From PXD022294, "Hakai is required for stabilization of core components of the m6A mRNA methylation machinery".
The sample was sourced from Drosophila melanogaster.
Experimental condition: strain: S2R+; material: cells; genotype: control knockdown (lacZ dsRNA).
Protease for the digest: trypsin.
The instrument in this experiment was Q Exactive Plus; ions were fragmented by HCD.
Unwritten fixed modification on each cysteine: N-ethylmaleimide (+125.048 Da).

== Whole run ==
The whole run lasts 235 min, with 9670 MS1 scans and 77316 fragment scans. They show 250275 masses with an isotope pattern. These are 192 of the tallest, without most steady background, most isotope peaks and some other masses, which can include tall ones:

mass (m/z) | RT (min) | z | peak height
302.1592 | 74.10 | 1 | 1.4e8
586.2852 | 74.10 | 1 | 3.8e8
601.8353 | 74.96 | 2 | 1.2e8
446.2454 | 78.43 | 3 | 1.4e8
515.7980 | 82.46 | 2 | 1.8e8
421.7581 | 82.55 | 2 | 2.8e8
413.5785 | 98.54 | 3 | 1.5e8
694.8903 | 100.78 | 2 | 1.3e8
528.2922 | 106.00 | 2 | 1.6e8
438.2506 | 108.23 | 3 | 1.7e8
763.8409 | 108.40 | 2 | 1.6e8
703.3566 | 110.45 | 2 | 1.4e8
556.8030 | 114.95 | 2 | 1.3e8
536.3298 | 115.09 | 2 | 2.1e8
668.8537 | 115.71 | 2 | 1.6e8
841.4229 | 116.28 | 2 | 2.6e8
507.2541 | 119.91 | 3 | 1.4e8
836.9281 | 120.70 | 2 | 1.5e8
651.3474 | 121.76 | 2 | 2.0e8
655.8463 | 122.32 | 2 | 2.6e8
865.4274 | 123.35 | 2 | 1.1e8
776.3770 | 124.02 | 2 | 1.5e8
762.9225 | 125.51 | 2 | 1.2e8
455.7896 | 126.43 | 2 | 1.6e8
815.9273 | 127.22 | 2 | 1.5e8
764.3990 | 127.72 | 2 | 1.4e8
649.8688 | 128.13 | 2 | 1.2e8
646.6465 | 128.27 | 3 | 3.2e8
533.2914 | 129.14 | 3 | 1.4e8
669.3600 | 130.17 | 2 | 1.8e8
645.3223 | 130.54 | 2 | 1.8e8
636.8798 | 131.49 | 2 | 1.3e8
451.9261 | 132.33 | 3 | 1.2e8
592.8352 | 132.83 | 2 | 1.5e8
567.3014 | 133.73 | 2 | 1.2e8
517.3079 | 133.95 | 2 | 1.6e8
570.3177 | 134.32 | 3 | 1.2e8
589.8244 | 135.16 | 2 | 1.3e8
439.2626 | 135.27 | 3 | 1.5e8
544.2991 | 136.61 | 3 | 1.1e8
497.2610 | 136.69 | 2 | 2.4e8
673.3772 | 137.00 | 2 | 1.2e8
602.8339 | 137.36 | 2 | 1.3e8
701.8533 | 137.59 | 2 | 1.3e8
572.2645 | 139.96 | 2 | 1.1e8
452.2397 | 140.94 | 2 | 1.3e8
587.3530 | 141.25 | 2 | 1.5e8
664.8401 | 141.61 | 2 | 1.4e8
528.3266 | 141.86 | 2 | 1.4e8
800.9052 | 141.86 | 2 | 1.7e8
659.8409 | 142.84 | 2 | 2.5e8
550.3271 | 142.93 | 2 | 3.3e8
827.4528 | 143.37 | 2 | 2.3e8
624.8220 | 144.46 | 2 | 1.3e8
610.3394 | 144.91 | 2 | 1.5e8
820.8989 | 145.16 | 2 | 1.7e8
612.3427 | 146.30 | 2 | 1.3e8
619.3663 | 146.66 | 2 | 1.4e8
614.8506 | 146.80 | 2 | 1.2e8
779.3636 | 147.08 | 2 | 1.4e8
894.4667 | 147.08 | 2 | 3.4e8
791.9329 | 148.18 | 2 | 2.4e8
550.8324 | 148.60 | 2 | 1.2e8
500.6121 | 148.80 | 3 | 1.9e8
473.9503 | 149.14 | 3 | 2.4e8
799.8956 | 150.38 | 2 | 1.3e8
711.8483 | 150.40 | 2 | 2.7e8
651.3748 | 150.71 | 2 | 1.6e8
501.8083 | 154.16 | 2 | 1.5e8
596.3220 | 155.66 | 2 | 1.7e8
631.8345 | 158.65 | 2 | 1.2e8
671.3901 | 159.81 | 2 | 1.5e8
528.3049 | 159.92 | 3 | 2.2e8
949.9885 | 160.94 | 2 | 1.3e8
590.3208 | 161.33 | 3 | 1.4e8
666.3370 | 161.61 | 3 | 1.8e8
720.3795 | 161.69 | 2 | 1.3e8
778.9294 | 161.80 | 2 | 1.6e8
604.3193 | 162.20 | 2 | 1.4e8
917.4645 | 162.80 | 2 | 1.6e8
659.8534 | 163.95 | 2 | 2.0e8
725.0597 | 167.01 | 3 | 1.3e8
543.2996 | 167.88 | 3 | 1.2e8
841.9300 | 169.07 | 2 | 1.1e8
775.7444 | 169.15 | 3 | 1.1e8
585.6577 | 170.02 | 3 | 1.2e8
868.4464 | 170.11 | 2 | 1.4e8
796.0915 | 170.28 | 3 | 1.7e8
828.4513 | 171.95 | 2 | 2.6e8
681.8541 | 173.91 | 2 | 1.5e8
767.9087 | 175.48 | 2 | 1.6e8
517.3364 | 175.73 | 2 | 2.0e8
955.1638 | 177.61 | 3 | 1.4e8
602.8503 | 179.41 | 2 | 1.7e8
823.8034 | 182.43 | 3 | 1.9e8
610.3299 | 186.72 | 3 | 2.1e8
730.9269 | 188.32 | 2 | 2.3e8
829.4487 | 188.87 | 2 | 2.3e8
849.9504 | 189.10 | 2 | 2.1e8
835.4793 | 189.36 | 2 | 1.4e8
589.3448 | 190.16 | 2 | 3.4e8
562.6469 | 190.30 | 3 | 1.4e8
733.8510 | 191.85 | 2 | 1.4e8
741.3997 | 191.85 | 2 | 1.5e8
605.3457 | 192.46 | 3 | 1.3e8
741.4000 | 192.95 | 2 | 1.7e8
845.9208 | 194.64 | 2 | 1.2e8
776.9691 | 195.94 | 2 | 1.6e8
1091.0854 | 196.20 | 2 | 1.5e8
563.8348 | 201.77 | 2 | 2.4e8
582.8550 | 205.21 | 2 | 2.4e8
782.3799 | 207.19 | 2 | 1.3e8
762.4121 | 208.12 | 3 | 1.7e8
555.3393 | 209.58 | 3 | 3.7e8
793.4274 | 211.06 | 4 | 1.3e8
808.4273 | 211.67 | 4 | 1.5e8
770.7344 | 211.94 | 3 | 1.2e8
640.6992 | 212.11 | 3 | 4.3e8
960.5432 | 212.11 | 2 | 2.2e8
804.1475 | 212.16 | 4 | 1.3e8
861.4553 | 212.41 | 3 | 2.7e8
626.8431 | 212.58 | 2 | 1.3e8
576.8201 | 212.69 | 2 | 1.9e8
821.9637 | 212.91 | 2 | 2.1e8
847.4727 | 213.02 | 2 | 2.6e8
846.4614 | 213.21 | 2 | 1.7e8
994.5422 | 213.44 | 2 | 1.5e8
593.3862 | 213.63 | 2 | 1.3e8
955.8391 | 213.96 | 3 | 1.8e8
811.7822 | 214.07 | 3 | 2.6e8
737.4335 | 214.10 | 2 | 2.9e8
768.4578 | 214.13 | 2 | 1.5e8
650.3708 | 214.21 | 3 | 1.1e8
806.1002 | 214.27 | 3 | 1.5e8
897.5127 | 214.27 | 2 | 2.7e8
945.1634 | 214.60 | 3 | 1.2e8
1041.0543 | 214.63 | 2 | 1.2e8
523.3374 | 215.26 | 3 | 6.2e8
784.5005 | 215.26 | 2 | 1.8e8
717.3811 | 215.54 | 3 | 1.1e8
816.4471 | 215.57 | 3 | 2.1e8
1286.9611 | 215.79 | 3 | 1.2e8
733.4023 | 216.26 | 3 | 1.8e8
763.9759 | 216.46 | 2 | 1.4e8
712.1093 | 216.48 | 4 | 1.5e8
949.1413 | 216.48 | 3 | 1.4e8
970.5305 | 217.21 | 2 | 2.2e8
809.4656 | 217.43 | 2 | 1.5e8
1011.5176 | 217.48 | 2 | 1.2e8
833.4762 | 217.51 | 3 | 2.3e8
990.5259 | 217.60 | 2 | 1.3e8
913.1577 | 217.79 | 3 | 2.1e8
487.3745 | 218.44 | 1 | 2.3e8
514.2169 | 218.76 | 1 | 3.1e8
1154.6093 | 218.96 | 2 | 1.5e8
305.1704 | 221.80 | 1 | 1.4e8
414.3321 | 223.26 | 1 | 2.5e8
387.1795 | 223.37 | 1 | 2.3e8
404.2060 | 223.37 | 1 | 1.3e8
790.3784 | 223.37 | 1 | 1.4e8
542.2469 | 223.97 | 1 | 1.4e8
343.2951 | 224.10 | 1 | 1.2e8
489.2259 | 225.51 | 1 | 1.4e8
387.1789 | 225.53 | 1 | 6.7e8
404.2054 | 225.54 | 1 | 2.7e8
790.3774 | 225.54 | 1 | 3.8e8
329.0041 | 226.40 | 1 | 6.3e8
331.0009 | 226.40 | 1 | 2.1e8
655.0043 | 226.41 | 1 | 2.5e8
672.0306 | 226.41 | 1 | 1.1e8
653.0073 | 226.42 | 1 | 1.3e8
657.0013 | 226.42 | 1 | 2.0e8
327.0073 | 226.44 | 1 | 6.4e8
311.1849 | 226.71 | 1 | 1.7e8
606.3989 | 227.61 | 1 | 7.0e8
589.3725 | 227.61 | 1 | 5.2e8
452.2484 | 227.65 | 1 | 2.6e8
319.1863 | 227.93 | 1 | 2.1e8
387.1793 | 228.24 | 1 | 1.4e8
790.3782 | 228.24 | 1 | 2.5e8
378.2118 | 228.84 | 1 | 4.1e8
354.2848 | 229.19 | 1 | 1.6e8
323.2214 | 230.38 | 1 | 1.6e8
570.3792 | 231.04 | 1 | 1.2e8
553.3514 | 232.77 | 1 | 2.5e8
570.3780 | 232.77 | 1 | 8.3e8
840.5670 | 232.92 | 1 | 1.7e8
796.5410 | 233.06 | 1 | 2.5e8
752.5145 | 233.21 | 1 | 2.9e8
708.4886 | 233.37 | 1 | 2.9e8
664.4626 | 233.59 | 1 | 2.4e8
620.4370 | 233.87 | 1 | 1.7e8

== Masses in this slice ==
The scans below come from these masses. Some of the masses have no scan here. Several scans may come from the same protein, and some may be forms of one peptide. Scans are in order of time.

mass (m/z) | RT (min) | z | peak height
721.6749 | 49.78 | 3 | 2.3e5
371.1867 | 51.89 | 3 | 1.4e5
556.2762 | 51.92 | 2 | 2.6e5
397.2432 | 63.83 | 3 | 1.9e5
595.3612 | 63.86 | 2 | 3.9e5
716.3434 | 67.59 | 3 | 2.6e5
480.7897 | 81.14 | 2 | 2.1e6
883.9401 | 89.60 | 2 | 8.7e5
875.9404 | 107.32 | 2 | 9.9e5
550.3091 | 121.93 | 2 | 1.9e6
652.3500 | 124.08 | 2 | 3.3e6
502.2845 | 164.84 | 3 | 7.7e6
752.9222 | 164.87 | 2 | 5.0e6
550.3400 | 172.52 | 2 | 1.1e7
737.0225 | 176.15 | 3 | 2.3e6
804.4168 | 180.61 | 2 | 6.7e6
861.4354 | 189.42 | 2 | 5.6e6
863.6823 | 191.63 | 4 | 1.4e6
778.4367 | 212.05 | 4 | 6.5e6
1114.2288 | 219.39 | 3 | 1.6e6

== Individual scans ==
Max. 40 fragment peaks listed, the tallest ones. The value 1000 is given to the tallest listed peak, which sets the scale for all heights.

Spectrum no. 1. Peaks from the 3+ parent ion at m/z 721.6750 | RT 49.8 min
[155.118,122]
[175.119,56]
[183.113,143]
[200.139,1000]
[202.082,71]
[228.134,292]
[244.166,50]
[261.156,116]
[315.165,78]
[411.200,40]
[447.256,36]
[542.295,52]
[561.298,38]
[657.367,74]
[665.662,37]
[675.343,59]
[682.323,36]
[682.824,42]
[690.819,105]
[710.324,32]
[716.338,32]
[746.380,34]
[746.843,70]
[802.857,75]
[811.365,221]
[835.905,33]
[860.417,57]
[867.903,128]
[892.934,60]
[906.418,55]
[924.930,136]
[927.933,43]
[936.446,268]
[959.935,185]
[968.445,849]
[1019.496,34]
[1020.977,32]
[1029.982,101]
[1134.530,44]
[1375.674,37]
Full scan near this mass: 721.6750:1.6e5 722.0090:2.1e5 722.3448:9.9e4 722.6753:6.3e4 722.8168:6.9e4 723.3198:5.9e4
Top candidate: NISNIEENNKM(+15.99)NANNSVNK 0.99
From: E3 ubiquitin-protein ligase Ufd4 (Ufd4, Q9VL06)
Peak annotations: 200.14 a2, 202.08 internal-SN, 228.13 b2, 261.16 y2, 315.17 b3, 411.20 b4-H2O, 447.26 y4, 542.30 b5, 561.30 y5, 675.34 y6, 682.32 y12(2+), 682.82 y12(2+) iso1, 746.38 y7, 746.84 y13(2+), 802.86 y14-NH3(2+), 811.37 y14(2+), 835.91 y15-CH4SO(2+), 860.42 y8, 867.90 y15(2+), 892.93 y16-CH4SO(2+), 924.93 y16(2+), 936.45 y17-CH4SO(2+), 959.94 y17-NH3(2+), 968.45 y17(2+)

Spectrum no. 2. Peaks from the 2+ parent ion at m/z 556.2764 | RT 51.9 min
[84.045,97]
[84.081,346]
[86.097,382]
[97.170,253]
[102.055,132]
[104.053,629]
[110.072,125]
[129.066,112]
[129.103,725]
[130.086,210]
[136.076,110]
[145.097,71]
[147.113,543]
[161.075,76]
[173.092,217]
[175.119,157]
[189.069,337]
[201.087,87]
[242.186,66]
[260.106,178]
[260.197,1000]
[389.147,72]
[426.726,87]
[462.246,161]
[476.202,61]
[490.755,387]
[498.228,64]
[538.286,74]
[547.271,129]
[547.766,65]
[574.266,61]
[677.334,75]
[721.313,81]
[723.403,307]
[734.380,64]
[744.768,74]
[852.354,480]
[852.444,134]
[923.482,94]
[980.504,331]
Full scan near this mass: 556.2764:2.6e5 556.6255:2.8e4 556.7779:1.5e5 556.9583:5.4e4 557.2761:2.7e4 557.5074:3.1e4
Top candidate: MGAEGKYDLK 0.99
From: E3 ubiquitin-protein ligase Ufd4 (Ufd4, Q9VL06)
Peak annotations: 84.05 imm E-H2O, 84.08 imm K-NH3, 86.10 imm L/I, 102.06 imm E, 104.05 imm M, 129.07 internal-GA, 129.10 y1-H2O, 130.09 y1-NH3, 136.08 imm Y, 147.11 y1, 161.08 a2, 173.09 internal-AE-CO, 189.07 b2, 201.09 internal-AE, 242.19 y2-H2O, 260.11 b3, 260.20 y2, 389.15 b4, 426.73 y7(2+), 462.25 y8(2+), 490.76 y9(2+), 538.29 y4, 547.27 precursor-H2O(2+), 547.77 precursor-NH3(2+), 574.27 b6, 723.40 y6, 852.35 b8, 852.44 y7, 923.48 y8, 980.50 y9

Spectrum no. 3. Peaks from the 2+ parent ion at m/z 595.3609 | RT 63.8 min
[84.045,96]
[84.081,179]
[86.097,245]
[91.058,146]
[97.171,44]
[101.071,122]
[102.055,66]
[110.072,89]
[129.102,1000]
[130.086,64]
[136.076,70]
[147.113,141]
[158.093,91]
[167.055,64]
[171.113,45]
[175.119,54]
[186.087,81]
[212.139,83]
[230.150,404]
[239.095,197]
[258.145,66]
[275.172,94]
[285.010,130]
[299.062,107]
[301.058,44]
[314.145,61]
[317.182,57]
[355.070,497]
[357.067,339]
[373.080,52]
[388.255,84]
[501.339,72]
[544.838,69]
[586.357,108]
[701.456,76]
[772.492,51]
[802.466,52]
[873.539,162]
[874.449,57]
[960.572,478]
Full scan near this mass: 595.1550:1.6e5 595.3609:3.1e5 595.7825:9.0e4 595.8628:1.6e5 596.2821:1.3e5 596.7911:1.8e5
Top candidate: TKSTASILIQK 0.99
From: E3 ubiquitin-protein ligase Ufd4 (Ufd4, Q9VL06)
Peak annotations: 84.05 imm Q-NH3, 84.08 imm K-NH3, 86.10 imm L/I, 101.07 imm Q, 129.10 y1-H2O, 130.09 y1-NH3, 147.11 y1, 212.14 b2-H2O, 230.15 b2, 258.15 y2-NH3, 275.17 y2, 317.18 b3, 388.26 y3, 501.34 y4, 544.84 y10(2+), 586.36 precursor-H2O(2+), 701.46 y6, 772.49 y7, 802.47 b8, 873.54 y8, 960.57 y9

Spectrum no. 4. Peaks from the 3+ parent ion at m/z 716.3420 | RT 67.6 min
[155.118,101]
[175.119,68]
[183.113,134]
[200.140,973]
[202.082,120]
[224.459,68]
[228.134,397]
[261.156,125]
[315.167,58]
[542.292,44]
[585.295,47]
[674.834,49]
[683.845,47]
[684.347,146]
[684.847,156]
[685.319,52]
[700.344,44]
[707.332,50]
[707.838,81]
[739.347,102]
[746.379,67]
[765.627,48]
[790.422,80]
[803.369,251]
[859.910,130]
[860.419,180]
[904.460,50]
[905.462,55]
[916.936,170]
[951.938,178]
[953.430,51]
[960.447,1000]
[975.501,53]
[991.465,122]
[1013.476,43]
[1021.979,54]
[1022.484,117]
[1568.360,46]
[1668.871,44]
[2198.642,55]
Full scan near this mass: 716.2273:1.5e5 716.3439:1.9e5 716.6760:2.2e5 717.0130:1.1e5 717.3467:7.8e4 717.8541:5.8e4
Compared with scan 1, the neutral mass is about 16.00 Da lighter. Shared peaks include that scan's b2, b3, b5, y2, y7 and y8. Shifted by that mass, divided by the ion's charge: scan 1's y14(2+) to 803.37, y15(2+) to 859.91, y16(2+) to 916.94, y17(2+) to 960.45.
Top candidate: NISNIEENNKMNANNSVNK 0.90
From: E3 ubiquitin-protein ligase Ufd4 (Ufd4, Q9VL06)
Peak annotations: 200.14 a2, 202.08 internal-SN, 228.13 b2, 261.16 y2, 315.17 b3, 542.29 b5, 746.38 y7, 803.37 y14(2+), 859.91 y15(2+), 860.42 y8, 916.94 y16(2+), 951.94 y17-NH3(2+), 960.45 y17(2+), 991.47 y9

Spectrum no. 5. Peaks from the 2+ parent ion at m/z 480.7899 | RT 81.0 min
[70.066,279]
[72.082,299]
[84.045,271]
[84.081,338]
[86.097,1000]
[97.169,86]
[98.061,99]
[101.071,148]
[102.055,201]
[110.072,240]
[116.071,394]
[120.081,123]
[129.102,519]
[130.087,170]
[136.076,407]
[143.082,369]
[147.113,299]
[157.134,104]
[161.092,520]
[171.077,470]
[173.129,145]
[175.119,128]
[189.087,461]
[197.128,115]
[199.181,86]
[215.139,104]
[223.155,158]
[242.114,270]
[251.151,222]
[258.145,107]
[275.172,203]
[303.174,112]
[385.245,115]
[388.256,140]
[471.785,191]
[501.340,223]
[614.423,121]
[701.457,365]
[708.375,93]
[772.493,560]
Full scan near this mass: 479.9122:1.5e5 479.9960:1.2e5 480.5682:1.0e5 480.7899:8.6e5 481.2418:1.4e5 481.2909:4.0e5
Compared with scan 3, the neutral mass is about 229.14 Da lighter. The peaks in common include that scan's y1, y2, y3, y4, y6 and y7.
Top candidate: STASILIQK 0.99
From: E3 ubiquitin-protein ligase Ufd4 (Ufd4, Q9VL06)
Peak annotations: 84.05 imm Q-NH3, 84.08 imm K-NH3, 86.10 imm L/I, 101.07 imm Q, 129.10 y1-H2O, 130.09 y1-NH3, 147.11 y1, 161.09 a2, 171.08 b2-H2O, 189.09 b2, 242.11 b3-H2O, 258.15 y2-NH3, 275.17 y2, 385.25 internal-ASIL, 388.26 y3, 471.79 precursor-H2O(2+), 501.34 y4, 614.42 y5, 701.46 y6, 772.49 y7

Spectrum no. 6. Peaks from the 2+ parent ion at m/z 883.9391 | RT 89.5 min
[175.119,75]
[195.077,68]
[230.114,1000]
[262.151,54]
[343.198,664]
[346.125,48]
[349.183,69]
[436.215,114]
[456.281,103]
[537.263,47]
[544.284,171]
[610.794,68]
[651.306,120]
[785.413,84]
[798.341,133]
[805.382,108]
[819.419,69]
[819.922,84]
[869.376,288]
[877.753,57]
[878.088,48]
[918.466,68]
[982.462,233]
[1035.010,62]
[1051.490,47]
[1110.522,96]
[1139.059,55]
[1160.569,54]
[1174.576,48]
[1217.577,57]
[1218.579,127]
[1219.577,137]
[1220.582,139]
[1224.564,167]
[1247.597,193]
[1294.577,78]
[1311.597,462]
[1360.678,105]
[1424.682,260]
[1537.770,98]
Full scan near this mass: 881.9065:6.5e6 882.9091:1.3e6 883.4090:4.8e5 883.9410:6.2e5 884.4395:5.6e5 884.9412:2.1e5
Top candidate: TQIISNQLAM(+15.99)NTSSSR 0.99
From: E3 ubiquitin-protein ligase Ufd4 (Ufd4, Q9VL06)
Peak annotations: 175.12 y1, 230.11 b2, 262.15 y2, 343.20 b3, 349.18 y3, 436.22 y4, 456.28 b4, 537.26 y5, 651.31 y6, 785.41 b7, 798.34 y7, 805.38 y8-CH4SO, 869.38 y8, 918.47 y9-CH4SO, 982.46 y9, 1110.52 y10, 1160.57 y11-CH4SO, 1224.56 y11, 1247.60 y12-CH4SO, 1294.58 y12-NH3, 1311.60 y12, 1360.68 y13-CH4SO, 1424.68 y13, 1537.77 y14

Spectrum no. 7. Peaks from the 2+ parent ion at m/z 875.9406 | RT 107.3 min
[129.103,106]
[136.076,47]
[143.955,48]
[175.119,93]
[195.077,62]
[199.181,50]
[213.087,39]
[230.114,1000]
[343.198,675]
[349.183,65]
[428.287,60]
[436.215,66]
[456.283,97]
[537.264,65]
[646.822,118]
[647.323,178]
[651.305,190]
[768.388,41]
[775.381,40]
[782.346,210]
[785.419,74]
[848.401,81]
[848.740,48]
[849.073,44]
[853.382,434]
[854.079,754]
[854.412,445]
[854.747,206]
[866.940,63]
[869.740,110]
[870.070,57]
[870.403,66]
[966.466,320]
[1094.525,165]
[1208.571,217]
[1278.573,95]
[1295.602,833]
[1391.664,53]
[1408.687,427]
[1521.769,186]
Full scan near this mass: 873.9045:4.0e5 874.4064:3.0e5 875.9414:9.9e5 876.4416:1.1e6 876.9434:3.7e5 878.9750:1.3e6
Compared with scan 6, the neutral mass is about 16.00 Da lighter. Recurring here: scan 6's b3, b4, b7, y1, y3, y4, y5 and y6. Moved by the same mass: scan 6's y7 to 782.35, y8 to 853.38, y9 to 966.47, y10 to 1094.53, y11 to 1208.57.
Top candidate: TQIISNQLAMNTSSSR 0.99
From: E3 ubiquitin-protein ligase Ufd4 (Ufd4, Q9VL06)
Peak annotations: 175.12 y1, 213.09 b2-NH3, 230.11 b2, 343.20 b3, 349.18 y3, 428.29 a4, 436.22 y4, 456.28 b4, 537.26 y5, 651.31 y6, 768.39 b7-NH3, 782.35 y7, 785.42 b7, 853.38 y8, 866.94 precursor-H2O(2+), 966.47 y9, 1094.53 y10, 1208.57 y11, 1278.57 y12-NH3, 1295.60 y12, 1391.66 y13-NH3, 1408.69 y13, 1521.77 y14

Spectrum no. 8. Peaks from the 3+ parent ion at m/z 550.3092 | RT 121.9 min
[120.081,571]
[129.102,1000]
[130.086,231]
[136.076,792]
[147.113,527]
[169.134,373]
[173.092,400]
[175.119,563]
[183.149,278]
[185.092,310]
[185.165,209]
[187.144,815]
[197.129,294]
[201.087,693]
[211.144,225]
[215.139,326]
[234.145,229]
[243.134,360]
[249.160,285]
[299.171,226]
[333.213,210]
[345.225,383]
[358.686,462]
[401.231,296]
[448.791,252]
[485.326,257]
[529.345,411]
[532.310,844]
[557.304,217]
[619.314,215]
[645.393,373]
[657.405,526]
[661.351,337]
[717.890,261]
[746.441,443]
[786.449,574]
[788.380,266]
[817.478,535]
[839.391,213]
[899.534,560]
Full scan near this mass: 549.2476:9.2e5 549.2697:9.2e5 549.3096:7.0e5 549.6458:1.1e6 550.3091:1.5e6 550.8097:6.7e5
Top candidate: TLKM(+15.99)EPLATIGQLSK picked at isotope +3 0.90
From: E3 ubiquitin-protein ligase Ufd4 (Ufd4, Q9VL06)
Peak annotations: 129.10 y1-H2O, 130.09 y1-NH3, 147.11 y1, 187.14 a2, 197.13 b2-H2O, 215.14 b2, 234.15 y2, 299.17 internal-IGQ, 358.69 b6(2+), 532.31 y5, 619.31 b5, 645.39 y6, 746.44 y7, 817.48 y8

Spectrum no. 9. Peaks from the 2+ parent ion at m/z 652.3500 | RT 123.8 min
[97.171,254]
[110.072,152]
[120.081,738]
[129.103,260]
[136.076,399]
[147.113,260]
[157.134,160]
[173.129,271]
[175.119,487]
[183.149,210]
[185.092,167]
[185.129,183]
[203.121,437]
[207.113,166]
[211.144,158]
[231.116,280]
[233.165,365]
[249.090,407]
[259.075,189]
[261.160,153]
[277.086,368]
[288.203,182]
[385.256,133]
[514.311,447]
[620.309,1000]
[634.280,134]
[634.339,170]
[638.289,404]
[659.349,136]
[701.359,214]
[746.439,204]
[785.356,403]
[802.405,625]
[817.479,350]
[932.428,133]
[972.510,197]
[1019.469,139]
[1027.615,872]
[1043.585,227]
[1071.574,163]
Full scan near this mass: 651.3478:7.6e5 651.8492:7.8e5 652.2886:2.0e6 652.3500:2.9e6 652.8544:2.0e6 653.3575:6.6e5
Top candidate: M(+15.99)EPLATIGQLSK 0.90
From: E3 ubiquitin-protein ligase Ufd4 (Ufd4, Q9VL06)
Peak annotations: 129.10 y1-H2O, 147.11 y1, 249.09 a2, 259.08 b2-H2O, 277.09 b2, 514.31 y10(2+), 746.44 y7, 817.48 y8, 1027.62 y10

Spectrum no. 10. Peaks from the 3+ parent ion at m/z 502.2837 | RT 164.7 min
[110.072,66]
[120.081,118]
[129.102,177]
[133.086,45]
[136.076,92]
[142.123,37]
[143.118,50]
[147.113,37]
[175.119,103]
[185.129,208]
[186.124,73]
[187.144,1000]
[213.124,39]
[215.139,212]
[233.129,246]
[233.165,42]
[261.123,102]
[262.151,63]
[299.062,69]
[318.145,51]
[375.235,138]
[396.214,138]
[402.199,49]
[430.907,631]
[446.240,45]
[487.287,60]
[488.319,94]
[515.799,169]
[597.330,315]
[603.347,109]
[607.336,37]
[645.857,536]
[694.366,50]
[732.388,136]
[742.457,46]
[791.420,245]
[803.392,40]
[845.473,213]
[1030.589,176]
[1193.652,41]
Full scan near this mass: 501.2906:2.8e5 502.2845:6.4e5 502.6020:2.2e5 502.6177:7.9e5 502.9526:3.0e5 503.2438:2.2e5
Top candidate: TLPYGKLEDILSR 0.99
From: E3 ubiquitin-protein ligase Ufd4 (Ufd4, Q9VL06)
Peak annotations: 136.08 imm Y, 175.12 y1, 186.12 internal-GK, 187.14 a2, 215.14 b2, 233.13 internal-PY-CO, 261.12 internal-PY, 262.15 y2, 318.15 internal-PYG, 375.24 y3, 430.91 y11(3+), 446.24 internal-PYGK, 487.29 y8(2+), 488.32 y4, 515.80 y9(2+), 597.33 y10(2+), 603.35 y5, 645.86 y11(2+), 732.39 y6, 845.47 y7, 1030.59 y9, 1193.65 y10

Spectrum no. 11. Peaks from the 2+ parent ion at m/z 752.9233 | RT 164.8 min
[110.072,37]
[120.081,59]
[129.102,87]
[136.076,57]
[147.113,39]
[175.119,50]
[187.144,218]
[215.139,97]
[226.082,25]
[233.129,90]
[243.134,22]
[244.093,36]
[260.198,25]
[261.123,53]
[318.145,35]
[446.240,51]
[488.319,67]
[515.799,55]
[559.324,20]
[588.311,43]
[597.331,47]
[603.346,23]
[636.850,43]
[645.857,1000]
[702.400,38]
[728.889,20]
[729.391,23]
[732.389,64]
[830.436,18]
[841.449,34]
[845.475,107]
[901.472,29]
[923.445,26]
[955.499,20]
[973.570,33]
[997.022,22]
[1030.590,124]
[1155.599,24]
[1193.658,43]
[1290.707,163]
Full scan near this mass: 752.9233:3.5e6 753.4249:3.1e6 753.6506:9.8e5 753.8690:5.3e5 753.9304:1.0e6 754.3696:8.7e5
Same neutral mass as scan 10, at another charge and at about the same time. Recurring here: scan 10's y5, y6, y7, y9, y9(2+), y10, y10(2+) and y11(2+).
Top candidate: TLPYGKLEDILSR 0.99
From: E3 ubiquitin-protein ligase Ufd4 (Ufd4, Q9VL06)
Peak annotations: 136.08 imm Y, 175.12 y1, 187.14 a2, 215.14 b2, 233.13 internal-PY-CO, 243.13 internal-LE, 261.12 internal-PY, 318.15 internal-PYG, 446.24 internal-PYGK, 488.32 y4, 515.80 y9(2+), 559.32 internal-PYGKL, 597.33 y10(2+), 603.35 y5, 636.85 y11-H2O(2+), 645.86 y11(2+), 702.40 y12(2+), 732.39 y6, 845.48 y7, 973.57 y8, 1030.59 y9, 1193.66 y10, 1290.71 y11

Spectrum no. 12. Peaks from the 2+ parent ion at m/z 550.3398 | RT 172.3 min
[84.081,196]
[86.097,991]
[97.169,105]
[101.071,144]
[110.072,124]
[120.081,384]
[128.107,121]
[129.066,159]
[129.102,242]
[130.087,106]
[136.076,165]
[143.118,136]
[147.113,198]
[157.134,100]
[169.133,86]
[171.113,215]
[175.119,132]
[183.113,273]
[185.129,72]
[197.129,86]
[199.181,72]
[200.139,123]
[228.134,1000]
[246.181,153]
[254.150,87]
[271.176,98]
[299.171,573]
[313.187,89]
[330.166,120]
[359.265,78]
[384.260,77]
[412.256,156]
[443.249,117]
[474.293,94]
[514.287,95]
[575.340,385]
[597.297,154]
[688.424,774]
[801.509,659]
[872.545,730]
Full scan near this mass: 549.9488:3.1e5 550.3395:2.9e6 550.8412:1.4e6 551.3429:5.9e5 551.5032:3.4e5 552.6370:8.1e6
Top candidate: GAVAILTDIVK 0.99
From: E3 ubiquitin-protein ligase Ufd4 (Ufd4, Q9VL06)
Peak annotations: 84.08 imm K-NH3, 86.10 imm L/I, 101.07 a2, 129.07 b2, 129.10 y1-H2O, 130.09 y1-NH3, 143.12 internal-AV-CO, 147.11 y1, 157.13 internal-AI-CO, 171.11 internal-AV, 185.13 internal-AI, 200.14 a3, 228.13 b3, 246.18 y2, 271.18 a4, 299.17 b4, 330.17 internal-LTD, 359.27 y3, 384.26 a5, 412.26 b5, 443.25 internal-ILTD, 474.29 y4, 575.34 y5, 688.42 y6, 801.51 y7, 872.55 y8

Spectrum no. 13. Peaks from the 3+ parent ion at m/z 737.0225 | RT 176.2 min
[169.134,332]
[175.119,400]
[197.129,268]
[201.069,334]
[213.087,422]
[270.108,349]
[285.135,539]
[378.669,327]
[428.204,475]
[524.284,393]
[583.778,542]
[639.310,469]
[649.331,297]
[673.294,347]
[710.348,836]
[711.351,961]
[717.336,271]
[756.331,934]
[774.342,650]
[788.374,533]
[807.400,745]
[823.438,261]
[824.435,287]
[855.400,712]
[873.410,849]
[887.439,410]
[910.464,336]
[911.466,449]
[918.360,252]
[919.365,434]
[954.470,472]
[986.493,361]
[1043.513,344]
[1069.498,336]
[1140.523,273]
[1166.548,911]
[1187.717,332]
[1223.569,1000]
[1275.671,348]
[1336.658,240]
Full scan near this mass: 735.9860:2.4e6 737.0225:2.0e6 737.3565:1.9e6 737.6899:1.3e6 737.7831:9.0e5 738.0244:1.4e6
Top candidate: HTFSAETVLGPDFASGWSTAK 0.90
From: E3 ubiquitin-protein ligase Ufd4 (Ufd4, Q9VL06)
Peak annotations: 213.09 internal-PD, 270.11 internal-GPD, 378.67 b7-H2O(2+), 428.20 b8-H2O(2+), 583.78 y11(2+), 649.33 y6, 673.29 b6, 756.33 b7-H2O, 774.34 b7, 807.40 y8, 855.40 b8-H2O, 873.41 b8, 954.47 y9, 986.49 b9, 1043.51 b10, 1069.50 y10, 1166.55 y11, 1223.57 y12, 1336.66 y13

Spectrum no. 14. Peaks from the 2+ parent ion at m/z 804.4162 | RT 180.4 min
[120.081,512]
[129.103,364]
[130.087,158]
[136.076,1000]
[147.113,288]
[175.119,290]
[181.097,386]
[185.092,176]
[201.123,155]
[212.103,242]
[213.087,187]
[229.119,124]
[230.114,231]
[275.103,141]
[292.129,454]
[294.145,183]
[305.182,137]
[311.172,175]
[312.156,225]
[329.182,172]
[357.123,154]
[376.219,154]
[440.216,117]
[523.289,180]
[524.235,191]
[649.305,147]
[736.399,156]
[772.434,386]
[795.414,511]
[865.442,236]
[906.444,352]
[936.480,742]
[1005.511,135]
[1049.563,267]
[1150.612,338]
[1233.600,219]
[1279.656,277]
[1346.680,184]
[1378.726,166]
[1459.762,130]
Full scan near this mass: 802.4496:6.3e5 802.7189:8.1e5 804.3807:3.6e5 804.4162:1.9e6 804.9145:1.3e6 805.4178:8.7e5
Top candidate: QTVETIAENVFASAK 0.99
From: E3 ubiquitin-protein ligase Ufd4 (Ufd4, Q9VL06)
Peak annotations: 120.08 imm F, 129.10 y1-H2O, 130.09 y1-NH3, 147.11 y1, 201.12 y2-NH3, 212.10 b2-H2O, 213.09 b2-NH3, 229.12 internal-VE, 230.11 b2, 305.18 y3, 311.17 b3-H2O, 312.16 b3-NH3, 329.18 b3, 376.22 y4, 440.22 b4-H2O, 523.29 y5, 736.40 y7, 795.41 precursor-H2O(2+), 865.44 y8, 936.48 y9, 1049.56 y10, 1150.61 y11, 1279.66 y12, 1378.73 y13

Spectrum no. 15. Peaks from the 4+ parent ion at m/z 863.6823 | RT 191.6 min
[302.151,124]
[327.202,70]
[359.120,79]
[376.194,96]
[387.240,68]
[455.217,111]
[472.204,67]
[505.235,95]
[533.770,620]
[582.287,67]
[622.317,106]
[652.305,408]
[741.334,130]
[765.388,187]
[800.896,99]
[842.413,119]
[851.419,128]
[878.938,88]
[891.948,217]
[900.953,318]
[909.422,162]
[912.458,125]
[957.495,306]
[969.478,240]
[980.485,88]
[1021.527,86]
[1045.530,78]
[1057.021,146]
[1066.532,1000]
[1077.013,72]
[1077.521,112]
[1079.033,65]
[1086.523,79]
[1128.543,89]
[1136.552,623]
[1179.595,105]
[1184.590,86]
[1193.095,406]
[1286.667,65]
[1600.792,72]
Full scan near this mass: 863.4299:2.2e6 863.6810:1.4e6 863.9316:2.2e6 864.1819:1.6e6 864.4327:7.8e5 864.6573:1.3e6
Top candidate: TNQLQIHNTEGHQVTVLQDDLPGFIFESNR picked at isotope +1 0.99
From: E3 ubiquitin-protein ligase Ufd4 (Ufd4, Q9VL06)
Peak annotations: 302.15 internal-PGF, 359.12 internal-QDD, 376.19 y3, 472.20 internal-LQDD, 505.24 y4, 533.77 y9(2+), 652.31 y5, 765.39 y6, 800.90 b14(2+), 842.41 b15-H2O(2+), 851.42 b15(2+), 891.95 b16-H2O(2+), 900.95 b16(2+), 912.46 y7, 957.50 b17(2+), 969.48 y8, 1021.53 b18(2+), 1066.53 y9, 1079.03 b19(2+), 1136.55 b20(2+), 1184.59 b21-NH3(2+), 1193.10 b21(2+), 1600.79 b14

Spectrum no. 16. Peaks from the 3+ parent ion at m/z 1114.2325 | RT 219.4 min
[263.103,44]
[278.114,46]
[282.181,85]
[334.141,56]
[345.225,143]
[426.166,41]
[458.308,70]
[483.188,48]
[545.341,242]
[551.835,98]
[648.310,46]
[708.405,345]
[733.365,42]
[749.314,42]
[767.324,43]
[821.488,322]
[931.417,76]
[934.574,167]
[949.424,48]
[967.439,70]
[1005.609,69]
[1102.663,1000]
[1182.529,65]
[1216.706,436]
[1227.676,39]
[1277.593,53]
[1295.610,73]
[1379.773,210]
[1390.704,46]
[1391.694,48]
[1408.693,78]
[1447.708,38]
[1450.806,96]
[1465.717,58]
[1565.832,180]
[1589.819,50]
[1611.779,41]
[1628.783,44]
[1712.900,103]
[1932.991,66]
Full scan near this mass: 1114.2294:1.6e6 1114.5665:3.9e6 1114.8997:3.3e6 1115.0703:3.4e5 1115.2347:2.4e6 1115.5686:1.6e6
Top candidate: QTVETIAENVFASAKTQIISNQLAMNTSSSR picked at isotope +1 0.45
From: E3 ubiquitin-protein ligase Ufd4 (Ufd4, Q9VL06), if the peptide is right
Peak annotations: 648.31 y12(2+), 1277.59 y12-H2O, 1295.61 y12, 1390.70 b13, 1408.69 y13, 1589.82 b15, 1932.99 y18-NH3

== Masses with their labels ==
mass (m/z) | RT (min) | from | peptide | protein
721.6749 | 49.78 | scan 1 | NISNIEENNKM(+15.99)NANNSVNK | Ufd4
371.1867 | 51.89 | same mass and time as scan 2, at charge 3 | MGAEGKYDLK | Ufd4
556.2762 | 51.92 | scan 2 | MGAEGKYDLK | Ufd4
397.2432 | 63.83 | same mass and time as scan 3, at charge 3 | TKSTASILIQK | Ufd4
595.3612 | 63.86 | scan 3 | TKSTASILIQK | Ufd4
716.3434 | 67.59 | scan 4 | NISNIEENNKMNANNSVNK | Ufd4
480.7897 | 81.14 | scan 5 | STASILIQK | Ufd4
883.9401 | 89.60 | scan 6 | TQIISNQLAM(+15.99)NTSSSR | Ufd4
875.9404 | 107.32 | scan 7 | TQIISNQLAMNTSSSR | Ufd4
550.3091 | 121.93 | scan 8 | TLKM(+15.99)EPLATIGQLSK picked at isotope +3 | Ufd4
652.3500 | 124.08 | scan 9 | M(+15.99)EPLATIGQLSK | Ufd4
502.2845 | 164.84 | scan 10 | TLPYGKLEDILSR | Ufd4
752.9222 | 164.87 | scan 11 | TLPYGKLEDILSR | Ufd4
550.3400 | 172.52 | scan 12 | GAVAILTDIVK | Ufd4
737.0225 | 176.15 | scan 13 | HTFSAETVLGPDFASGWSTAK | Ufd4
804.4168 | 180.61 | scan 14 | QTVETIAENVFASAK | Ufd4
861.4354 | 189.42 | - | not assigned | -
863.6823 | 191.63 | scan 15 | TNQLQIHNTEGHQVTVLQDDLPGFIFESNR picked at isotope +1 | Ufd4
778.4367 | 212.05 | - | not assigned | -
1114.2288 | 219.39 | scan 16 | QTVETIAENVFASAKTQIISNQLAMNTSSSR picked at isotope +1 (only a guess) | Ufd4, if the peptide is right

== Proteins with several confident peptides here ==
- Scans 1, 2, 3, 4, 5, 6, 7, 8, 9, 10, 11, 12, 13, 14 and 15: 12 peptides of E3 ubiquitin-protein ligase Ufd4 (Ufd4, Q9VL06). These scans cover residues 817-846, 850-870, 906-916, 1015-1025, 1077-1091, 1166-1178, 1378-1387, 1458-1488 and 1595-1613 of its 2727 residues. Scan 16 may belong here too.